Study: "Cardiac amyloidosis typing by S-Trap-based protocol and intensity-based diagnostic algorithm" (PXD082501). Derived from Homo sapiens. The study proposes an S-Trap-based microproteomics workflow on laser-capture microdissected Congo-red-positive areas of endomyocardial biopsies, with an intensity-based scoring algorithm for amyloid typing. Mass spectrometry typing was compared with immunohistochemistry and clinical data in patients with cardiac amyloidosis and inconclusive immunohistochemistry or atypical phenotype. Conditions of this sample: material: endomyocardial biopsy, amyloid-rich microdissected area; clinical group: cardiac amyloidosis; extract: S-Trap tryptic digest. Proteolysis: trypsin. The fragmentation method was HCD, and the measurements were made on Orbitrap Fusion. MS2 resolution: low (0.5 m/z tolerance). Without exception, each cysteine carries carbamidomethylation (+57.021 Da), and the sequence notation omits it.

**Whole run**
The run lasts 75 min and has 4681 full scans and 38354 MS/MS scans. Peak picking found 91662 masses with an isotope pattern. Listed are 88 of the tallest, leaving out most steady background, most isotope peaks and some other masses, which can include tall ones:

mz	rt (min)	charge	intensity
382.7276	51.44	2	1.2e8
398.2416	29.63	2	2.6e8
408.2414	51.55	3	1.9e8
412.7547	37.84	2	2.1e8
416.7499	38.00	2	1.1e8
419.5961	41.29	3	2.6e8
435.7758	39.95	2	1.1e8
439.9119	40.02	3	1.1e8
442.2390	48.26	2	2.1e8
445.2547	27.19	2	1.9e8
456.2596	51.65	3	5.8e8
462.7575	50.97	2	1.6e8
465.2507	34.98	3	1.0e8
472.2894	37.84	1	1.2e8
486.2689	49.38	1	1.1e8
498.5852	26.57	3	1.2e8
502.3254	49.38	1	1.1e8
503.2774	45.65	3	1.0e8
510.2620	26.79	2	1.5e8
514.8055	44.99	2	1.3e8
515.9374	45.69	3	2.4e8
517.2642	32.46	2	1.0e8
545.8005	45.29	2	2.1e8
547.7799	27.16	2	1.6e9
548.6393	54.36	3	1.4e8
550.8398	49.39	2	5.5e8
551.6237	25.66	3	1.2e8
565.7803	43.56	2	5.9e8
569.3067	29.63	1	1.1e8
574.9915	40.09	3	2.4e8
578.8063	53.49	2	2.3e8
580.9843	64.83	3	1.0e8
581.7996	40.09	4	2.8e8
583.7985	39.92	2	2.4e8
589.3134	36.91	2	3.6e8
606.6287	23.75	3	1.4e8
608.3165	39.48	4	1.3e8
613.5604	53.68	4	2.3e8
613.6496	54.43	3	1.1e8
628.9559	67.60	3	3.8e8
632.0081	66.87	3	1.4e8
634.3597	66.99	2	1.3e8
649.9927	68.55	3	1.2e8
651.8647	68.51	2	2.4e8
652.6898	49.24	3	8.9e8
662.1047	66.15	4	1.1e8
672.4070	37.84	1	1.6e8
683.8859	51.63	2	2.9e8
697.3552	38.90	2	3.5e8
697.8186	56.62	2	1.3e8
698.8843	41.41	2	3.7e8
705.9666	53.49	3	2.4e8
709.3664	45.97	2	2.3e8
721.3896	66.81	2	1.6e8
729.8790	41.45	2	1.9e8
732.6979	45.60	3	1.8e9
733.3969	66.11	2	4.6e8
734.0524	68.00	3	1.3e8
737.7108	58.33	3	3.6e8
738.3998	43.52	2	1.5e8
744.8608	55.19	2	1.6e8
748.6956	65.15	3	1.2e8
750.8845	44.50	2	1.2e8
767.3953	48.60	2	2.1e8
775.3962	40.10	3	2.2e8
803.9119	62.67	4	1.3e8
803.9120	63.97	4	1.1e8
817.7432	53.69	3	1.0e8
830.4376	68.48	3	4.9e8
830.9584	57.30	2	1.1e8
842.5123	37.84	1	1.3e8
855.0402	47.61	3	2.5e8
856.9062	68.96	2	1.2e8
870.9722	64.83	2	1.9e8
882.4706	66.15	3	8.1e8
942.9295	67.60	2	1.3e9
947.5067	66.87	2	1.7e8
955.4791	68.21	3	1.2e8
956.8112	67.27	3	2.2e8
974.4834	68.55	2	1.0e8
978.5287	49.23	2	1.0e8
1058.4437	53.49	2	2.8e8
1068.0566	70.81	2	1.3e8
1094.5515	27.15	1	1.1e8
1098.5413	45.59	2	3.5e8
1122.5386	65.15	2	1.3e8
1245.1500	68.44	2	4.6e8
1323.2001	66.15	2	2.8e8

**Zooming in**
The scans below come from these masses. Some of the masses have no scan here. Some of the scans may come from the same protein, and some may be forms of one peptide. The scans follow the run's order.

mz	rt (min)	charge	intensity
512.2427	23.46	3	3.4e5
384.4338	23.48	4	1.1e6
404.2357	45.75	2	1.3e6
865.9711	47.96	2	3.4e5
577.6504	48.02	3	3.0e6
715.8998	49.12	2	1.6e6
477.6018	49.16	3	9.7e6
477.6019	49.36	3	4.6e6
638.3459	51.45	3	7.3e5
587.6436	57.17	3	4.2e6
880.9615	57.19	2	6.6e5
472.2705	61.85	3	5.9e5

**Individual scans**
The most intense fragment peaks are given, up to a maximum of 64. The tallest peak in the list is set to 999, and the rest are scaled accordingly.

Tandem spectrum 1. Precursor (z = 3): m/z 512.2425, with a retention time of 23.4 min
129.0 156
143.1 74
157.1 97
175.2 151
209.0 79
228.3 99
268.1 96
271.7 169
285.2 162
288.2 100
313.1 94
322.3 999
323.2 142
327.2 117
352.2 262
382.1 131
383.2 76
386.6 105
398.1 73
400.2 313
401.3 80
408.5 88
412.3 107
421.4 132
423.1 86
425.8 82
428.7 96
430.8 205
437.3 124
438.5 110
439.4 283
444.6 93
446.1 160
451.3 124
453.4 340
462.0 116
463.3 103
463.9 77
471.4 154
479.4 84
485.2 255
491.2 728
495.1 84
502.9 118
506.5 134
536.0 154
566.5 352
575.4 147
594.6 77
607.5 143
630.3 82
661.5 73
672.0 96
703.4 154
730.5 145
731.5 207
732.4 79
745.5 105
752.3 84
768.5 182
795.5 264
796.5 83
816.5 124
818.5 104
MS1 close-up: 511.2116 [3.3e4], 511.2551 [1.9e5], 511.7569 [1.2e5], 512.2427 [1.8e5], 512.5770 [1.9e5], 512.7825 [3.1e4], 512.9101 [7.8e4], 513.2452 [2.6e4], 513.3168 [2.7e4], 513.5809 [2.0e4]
Marked peaks: {"y1": 175.2, "y2": 322.3, "y3": 437.3, "y4": 566.5, "y5": 703.4, "y5 2+": 352.2, "b2": 285.2, "b2 2+": 143.1, "b3": 400.2, "b8 2+": 485.2, "b10 2+": 607.5, "b11-H2O 2+": 672.0, "p-H2O 3+": 506.5, "b3 13C": 401.3}
Possible peptides:
* RKN[Deamidated]GLM[Oxidation]DHEDFR, probability 0.98
Protein: Alpha-actinin-2 (ACTN2, P35609)

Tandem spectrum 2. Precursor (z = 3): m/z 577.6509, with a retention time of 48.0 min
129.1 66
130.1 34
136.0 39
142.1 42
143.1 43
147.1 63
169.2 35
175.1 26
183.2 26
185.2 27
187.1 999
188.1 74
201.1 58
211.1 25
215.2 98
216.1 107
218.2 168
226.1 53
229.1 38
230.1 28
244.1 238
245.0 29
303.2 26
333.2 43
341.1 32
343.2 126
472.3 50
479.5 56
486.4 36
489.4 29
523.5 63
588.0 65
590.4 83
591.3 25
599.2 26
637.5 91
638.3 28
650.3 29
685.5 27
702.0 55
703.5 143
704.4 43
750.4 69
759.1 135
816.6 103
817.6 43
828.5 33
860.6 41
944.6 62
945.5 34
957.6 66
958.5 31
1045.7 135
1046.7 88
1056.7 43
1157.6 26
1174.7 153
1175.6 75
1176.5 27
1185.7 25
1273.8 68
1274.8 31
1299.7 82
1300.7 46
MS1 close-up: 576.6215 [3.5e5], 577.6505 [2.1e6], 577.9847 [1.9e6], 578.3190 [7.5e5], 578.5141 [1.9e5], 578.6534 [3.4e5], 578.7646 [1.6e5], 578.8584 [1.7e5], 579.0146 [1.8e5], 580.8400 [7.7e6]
Marked peaks: {"y2": 218.2, "y3": 333.2, "y4": 489.4, "y5": 590.4, "y6": 703.5, "y7": 816.6, "y8": 944.6, "y9": 1045.7, "y9 2+": 523.5, "y10": 1174.7, "y10 2+": 588.0, "y11": 1273.8, "y11 2+": 637.5, "y12 2+": 702.0, "y13 2+": 759.1, "b2": 215.2, "y1-H2O": 129.1, "y4-NH3": 472.3, "y6-H2O": 685.5, "y10-NH3": 1157.6, "a2": 187.1, "y5 13C": 591.3, "y6 13C": 704.4, "y7 13C": 817.6, "y8 13C": 945.5, "y9 13C": 1046.7, "y10 13C": 1175.6, "y11 13C": 1274.8}
Possible peptides:
* TINEVETQILTRDAK, probability 0.99
Protein: Alpha-actinin-2 (ACTN2, P35609)

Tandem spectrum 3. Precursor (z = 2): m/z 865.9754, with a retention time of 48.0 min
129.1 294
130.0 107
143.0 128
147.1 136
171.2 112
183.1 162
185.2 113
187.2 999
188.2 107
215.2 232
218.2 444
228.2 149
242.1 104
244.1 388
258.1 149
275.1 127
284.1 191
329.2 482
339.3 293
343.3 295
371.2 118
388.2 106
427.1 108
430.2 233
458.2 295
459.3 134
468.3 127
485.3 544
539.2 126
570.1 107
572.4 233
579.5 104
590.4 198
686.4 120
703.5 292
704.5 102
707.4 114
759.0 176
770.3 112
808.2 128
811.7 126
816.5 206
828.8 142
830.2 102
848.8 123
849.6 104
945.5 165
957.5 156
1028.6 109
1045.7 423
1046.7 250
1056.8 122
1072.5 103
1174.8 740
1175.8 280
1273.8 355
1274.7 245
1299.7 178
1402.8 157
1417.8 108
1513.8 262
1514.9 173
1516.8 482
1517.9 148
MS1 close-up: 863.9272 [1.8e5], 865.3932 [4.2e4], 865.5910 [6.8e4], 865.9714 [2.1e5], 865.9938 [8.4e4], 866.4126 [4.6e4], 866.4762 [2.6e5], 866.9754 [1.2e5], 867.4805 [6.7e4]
Same neutral mass as scan 2, at another charge and at about the same time. The peaks in common include scan 2's y2, y5, y6, y7, y9, y10, y11 and y13 2+.
Marked peaks: {"y1": 147.1, "y2": 218.2, "y5": 590.4, "y6": 703.5, "y7": 816.5, "y9": 1045.7, "y10": 1174.8, "y11": 1273.8, "y12": 1402.8, "y13": 1516.8, "y13 2+": 759.0, "b2": 215.2, "b3": 329.2, "b4": 458.2, "b6": 686.4, "b9": 1028.6, "b13": 1513.8, "y1-H2O": 129.1, "y5-H2O": 572.4, "b5-H2O": 539.2, "a2": 187.2, "a4": 430.2, "y6 13C": 704.5, "y9 13C": 1046.7, "y10 13C": 1175.8, "y11 13C": 1274.7, "b13 13C": 1514.9, "y13 13C": 1517.9}
Possible peptides:
* TINEVETQILTRDAK, probability 0.99
Protein: Alpha-actinin-2 (ACTN2, P35609)

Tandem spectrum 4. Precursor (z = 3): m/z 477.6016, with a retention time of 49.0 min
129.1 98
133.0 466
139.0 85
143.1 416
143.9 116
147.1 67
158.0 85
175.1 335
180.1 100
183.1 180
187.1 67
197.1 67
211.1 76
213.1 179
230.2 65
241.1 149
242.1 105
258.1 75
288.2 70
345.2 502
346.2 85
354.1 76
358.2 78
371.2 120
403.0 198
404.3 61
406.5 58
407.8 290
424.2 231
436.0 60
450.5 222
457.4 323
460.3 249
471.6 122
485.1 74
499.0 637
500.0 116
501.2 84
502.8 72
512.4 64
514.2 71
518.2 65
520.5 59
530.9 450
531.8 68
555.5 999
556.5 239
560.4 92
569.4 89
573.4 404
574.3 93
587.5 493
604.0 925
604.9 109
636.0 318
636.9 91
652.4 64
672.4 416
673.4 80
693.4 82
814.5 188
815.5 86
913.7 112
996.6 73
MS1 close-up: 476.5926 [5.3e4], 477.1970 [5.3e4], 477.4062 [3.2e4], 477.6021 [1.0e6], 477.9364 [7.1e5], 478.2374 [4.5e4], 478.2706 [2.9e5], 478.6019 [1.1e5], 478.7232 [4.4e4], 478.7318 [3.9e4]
Marked peaks: {"y1": 175.1, "y3": 345.2, "y4": 460.3, "y5": 573.4, "y6": 672.4, "y7": 814.5, "y7 2+": 407.8, "y8": 913.7, "y8 2+": 457.4, "y9 2+": 530.9, "y10 2+": 587.5, "y11 2+": 636.0, "b2": 258.1, "b3": 371.2, "b4": 518.2, "a1": 133.0, "a2": 230.2, "p-H2O 3+": 471.6, "y5 13C": 574.3, "y6 13C": 673.4, "y7 13C": 815.5}
Possible peptides:
* CPLM[Oxidation]VK[Methyl]VLDAVR, probability 0.90
Protein: Transthyretin (TTR, P02766)

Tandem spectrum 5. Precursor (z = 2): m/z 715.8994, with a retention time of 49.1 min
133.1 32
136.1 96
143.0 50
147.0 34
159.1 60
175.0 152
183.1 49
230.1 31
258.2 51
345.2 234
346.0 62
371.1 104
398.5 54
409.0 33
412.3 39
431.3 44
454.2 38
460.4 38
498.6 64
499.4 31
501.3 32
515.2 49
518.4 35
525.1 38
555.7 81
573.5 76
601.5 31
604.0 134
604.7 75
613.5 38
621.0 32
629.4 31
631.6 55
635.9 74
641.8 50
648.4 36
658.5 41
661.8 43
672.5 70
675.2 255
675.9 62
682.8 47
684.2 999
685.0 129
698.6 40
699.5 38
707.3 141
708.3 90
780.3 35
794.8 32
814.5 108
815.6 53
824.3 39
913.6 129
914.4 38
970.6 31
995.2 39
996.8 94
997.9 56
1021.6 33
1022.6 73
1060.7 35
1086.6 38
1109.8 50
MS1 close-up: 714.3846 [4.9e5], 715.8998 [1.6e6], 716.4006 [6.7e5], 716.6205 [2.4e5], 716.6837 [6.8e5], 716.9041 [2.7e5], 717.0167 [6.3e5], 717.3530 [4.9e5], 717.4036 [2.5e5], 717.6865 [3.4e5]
The same neutral mass as scan 4, at another charge and at about the same time. Shared peaks include that scan's b3, y1, y3, y5, y6, y7, y8 and y11 2+.
Marked peaks: {"y1": 175.0, "y3": 345.2, "y5": 573.5, "y6": 672.5, "y7": 814.5, "y8": 913.6, "y9": 1060.7, "y11 2+": 635.9, "b2": 258.2, "b3": 371.1, "b9": 1086.6, "a1": 133.1, "a2": 230.1, "y7 13C": 815.6, "y8 13C": 914.4}
Possible peptides:
* CPLM[Oxidation]VK[Methyl]VLDAVR, probability 0.90
Protein: Transthyretin (TTR, P02766)

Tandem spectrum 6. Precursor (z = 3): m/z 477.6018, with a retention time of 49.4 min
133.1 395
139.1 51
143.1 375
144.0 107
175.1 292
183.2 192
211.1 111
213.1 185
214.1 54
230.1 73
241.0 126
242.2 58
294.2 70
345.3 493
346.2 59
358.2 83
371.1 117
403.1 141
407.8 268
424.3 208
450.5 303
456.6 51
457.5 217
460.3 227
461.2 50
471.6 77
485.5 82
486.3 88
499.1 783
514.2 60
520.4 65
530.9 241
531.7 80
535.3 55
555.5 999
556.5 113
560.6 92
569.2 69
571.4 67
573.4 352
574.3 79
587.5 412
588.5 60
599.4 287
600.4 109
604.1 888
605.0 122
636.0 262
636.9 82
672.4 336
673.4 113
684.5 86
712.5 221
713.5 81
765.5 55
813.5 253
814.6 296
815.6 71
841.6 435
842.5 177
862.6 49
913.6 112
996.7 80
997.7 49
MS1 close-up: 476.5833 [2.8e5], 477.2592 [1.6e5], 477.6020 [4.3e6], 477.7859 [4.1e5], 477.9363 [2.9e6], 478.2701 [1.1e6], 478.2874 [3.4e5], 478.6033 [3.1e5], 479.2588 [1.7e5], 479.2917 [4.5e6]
Same precursor as scan 4 and at about the same time. Recurring here: that scan's y6, y7, y7 2+, y8, y8 2+, y9 2+, y10 2+ and y11 2+.
Marked peaks: {"y1": 175.1, "y3": 345.3, "y4": 460.3, "y5": 573.4, "y6": 672.4, "y7": 814.6, "y7 2+": 407.8, "y8": 913.6, "y8 2+": 457.5, "y9 2+": 530.9, "y10 2+": 587.5, "y11 2+": 636.0, "y11 3+": 424.3, "b8 2+": 486.3, "b5-H2O": 599.4, "a1": 133.1, "a2": 230.1, "b3 or b6-H2O 2+": 371.1, "p-H2O 3+": 471.6, "y4 13C": 461.2, "y5 13C": 574.3, "b5-H2O 13C": 600.4, "y6 13C": 673.4, "y7 13C": 815.6}
Possible peptides:
* CPLM[Oxidation]VK[Methyl]VLDAVR, probability 0.90
Protein: Transthyretin (TTR, P02766)

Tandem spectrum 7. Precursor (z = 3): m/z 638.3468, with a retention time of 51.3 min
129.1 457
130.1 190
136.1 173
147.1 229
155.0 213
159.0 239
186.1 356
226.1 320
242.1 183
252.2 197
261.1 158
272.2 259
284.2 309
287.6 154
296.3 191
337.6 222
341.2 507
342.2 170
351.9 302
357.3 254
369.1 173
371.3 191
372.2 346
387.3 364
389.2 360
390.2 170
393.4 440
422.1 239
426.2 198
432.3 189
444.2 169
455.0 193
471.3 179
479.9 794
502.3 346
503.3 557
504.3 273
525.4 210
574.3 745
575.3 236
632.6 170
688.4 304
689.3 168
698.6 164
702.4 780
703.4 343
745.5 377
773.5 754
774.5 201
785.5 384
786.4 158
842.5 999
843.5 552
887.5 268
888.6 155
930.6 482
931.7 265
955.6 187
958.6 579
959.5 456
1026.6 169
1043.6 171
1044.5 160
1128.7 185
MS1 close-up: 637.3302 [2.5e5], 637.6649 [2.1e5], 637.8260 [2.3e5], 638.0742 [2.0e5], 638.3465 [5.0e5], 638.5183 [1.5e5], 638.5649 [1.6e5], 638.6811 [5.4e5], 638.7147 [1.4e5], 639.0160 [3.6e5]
Marked peaks: {"y1": 147.1, "y2": 261.1, "y3": 389.2, "y4": 502.3, "y5": 688.4, "y6": 785.5, "y6 2+": 393.4, "y7": 842.5, "y7 2+": 422.1, "y8": 955.6, "y9": 1026.6, "b3": 432.3, "b4": 503.3, "b5": 574.3, "b6": 702.4, "b6 2+": 351.9, "b7": 773.5, "b7 2+": 387.3, "b8": 887.5, "b8 2+": 444.2, "b9": 958.6, "b9 2+": 479.9, "b11": 1128.7, "y3-H2O": 371.3, "a1 or y1-H2O": 129.1, "p-H2O 3+": 632.6, "Imm-W": 159.0, "b5 13C": 575.3, "y5 13C": 689.3, "b6 13C": 703.4, "b7 13C": 774.5, "y6 13C": 786.4, "y7 13C": 843.5, "b8 13C": 888.6}
Possible peptides:
* RQFAAQANAIGPWIQNK, probability 0.99
Protein: Alpha-actinin-2 (ACTN2, P35609)

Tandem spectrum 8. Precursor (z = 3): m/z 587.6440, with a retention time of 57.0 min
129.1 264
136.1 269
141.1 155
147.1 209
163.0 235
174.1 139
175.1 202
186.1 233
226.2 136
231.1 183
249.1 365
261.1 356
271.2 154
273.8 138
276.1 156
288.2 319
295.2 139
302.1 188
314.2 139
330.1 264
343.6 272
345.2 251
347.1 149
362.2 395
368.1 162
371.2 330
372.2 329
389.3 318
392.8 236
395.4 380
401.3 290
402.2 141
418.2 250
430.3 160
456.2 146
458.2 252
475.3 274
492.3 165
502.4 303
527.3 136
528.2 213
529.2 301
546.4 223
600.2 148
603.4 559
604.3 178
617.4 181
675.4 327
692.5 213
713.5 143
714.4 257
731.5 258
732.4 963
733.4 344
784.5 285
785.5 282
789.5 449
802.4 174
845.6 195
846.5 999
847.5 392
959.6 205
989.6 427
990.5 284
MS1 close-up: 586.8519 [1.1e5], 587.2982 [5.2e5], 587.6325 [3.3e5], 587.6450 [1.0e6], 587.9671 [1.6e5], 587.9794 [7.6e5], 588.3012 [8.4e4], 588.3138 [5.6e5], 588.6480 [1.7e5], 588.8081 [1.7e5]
Compared with scan 7, the neutral mass is about 152.11 Da lighter. Shared peaks include that scan's y1, y2, y3 and y4.
Marked peaks: {"y1": 147.1, "y2": 261.1, "y3": 389.3, "y4": 502.4, "y5": 692.5, "y6": 789.5, "y6 2+": 395.4, "y7": 846.5, "y8": 959.6, "b2": 276.1, "b4": 418.2, "b5": 546.4, "b6": 617.4, "b7": 731.5, "b8": 802.4, "y1-H2O": 129.1, "y3-H2O": 371.2, "y5-NH3": 675.4, "b4-NH3": 401.3, "b7-H2O": 713.5, "b7-NH3": 714.4, "b8-H2O": 784.5, "b8-H2O 2+": 392.8, "y7 13C": 847.5}
Possible peptides:
* QFAAQANAIGPW[Trp->Kynurenin]IQNK, probability 0.90
Protein: Alpha-actinin-2 (ACTN2, P35609)

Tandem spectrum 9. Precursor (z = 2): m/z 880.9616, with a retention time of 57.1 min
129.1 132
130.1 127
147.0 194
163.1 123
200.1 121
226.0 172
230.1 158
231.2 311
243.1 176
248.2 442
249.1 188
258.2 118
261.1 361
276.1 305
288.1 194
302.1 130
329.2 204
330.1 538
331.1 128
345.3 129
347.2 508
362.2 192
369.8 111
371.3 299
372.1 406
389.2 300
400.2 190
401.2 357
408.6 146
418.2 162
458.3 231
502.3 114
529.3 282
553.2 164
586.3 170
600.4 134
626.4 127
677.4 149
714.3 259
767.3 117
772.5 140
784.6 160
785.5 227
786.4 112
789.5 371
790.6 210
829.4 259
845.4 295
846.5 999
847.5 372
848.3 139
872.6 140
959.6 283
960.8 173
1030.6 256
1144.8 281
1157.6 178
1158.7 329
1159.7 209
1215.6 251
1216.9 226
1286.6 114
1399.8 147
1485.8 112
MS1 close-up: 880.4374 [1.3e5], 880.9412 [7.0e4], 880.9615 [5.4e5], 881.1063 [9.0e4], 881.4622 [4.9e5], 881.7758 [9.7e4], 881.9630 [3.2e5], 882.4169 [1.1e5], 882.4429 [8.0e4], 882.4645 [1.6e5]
Same neutral mass as scan 8, at another charge and at about the same time. Recurring here: scan 8's b2, b4, y2, y3, y4, y6, y7 and y8.
Marked peaks: {"y2": 261.1, "y3": 389.2, "y4": 502.3, "y6": 789.5, "y7": 846.5, "y8": 959.6, "y9": 1030.6, "y10": 1144.8, "y11": 1215.6, "y14": 1485.8, "b2": 276.1, "b3": 347.2, "b4": 418.2, "y1-H2O": 129.1, "y3-H2O": 371.3, "y6-NH3": 772.5, "y7-NH3": 829.4, "b2-H2O": 258.2, "b3-H2O": 329.2, "b3-NH3": 330.1, "b4-H2O": 400.2, "b4-NH3": 401.2, "b5-NH3": 529.3, "b6-NH3": 600.4, "a2": 248.2, "y6 13C": 790.6, "y7 13C": 847.5, "y8 13C": 960.8}
Possible peptides:
* QFAAQANAIGPW[Trp->Kynurenin]IQNK, probability 0.85
Protein: Alpha-actinin-2 (ACTN2, P35609)

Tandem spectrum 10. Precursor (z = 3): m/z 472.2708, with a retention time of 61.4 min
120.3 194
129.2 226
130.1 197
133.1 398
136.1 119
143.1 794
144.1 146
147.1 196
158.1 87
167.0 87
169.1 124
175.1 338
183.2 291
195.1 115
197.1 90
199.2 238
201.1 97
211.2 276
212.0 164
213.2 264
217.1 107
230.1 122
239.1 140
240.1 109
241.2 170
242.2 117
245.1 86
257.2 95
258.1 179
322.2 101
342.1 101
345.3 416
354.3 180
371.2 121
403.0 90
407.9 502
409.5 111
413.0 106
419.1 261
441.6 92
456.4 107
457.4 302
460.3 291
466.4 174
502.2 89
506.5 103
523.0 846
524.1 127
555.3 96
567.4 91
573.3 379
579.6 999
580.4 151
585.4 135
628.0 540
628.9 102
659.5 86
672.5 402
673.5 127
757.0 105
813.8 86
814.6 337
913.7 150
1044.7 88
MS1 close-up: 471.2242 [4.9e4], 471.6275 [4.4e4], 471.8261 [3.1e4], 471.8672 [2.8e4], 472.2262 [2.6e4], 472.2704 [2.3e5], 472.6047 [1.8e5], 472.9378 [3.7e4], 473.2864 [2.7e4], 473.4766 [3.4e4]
Against scan 4, this peptide measures about 15.99 Da lighter. Shared peaks include that scan's y3, y4, y5, y6, y7, y7 2+, y8 and y8 2+. Moved by the same mass, divided by the ion's charge: scan 4's b4 to 502.2, y9 2+ to 523.0, y10 2+ to 579.6, y11 2+ to 628.0.
Marked peaks: {"y1": 175.1, "y3": 345.3, "y4": 460.3, "y5": 573.3, "y6": 672.5, "y7": 814.6, "y7 2+": 407.9, "y8": 913.7, "y8 2+": 457.4, "y9": 1044.7, "y9 2+": 523.0, "y10 2+": 579.6, "y11 2+": 628.0, "b2": 258.1, "b3": 371.2, "b4": 502.2, "y2-NH3": 257.2, "y5-H2O": 555.3, "a1": 133.1, "a2": 230.1, "p-H2O 3+": 466.4, "y6 13C": 673.5}
Possible peptides:
* CPLMVK[Methyl]VLDAVR, probability 0.90
Protein: Transthyretin (TTR, P02766)

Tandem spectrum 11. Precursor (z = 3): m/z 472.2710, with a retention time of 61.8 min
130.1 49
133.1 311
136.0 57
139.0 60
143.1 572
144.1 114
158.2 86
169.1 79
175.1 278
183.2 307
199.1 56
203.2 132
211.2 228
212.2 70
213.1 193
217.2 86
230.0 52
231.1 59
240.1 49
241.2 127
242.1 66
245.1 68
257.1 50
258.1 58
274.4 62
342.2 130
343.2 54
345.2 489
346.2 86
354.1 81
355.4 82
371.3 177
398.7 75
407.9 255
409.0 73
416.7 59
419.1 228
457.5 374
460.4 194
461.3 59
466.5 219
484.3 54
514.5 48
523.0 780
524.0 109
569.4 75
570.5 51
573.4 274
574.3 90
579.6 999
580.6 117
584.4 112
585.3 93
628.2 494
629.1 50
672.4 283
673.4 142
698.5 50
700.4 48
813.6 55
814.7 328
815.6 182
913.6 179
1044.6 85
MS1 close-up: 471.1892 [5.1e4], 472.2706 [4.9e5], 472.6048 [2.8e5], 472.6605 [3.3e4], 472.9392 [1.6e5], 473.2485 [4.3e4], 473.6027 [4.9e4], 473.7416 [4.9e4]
Same precursor as scan 10 and at about the same time. Shared peaks include scan 10's y7, y7 2+, y8, y8 2+, y9, y9 2+, y10 2+ and y11 2+.
Marked peaks: {"y1": 175.1, "y3": 345.2, "y4": 460.4, "y5": 573.4, "y6": 672.4, "y7": 814.7, "y7 2+": 407.9, "y8": 913.6, "y8 2+": 457.5, "y9": 1044.6, "y9 2+": 523.0, "y10 2+": 579.6, "y11 2+": 628.2, "y11 3+": 419.1, "b2": 258.1, "b3": 371.3, "y1-NH3": 158.2, "y2-NH3": 257.1, "b2-H2O": 240.1, "b4-H2O": 484.3, "a1": 133.1, "p-H2O 3+": 466.5, "y4 13C": 461.3, "y5 13C": 574.3, "y6 13C": 673.4, "y7 13C": 815.6}
Possible peptides:
* CPLMVK[Methyl]VLDAVR, probability 0.90
Protein: Transthyretin (TTR, P02766)

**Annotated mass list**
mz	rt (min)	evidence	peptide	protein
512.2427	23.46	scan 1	RKN[Deamidated]GLM[Oxidation]DHEDFR	ACTN2
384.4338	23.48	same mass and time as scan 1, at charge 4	RKN[Deamidated]GLM[Oxidation]DHEDFR	ACTN2
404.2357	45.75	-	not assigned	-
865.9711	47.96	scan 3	TINEVETQILTRDAK	ACTN2
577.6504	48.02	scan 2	TINEVETQILTRDAK	ACTN2
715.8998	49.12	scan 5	CPLM[Oxidation]VK[Methyl]VLDAVR	TTR
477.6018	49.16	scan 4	CPLM[Oxidation]VK[Methyl]VLDAVR	TTR
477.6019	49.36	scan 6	CPLM[Oxidation]VK[Methyl]VLDAVR	TTR
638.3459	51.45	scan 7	RQFAAQANAIGPWIQNK	ACTN2
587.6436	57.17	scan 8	QFAAQANAIGPW[Trp->Kynurenin]IQNK	ACTN2
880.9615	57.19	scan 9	QFAAQANAIGPW[Trp->Kynurenin]IQNK	ACTN2
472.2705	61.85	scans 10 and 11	CPLMVK[Methyl]VLDAVR	TTR

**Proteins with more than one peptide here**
- Scans 1, 2, 3, 7, 8 and 9: 4 peptides of Alpha-actinin-2 (ACTN2, P35609). These scans cover residues 640-656, 734-748 and 768-779 of its 894 residues.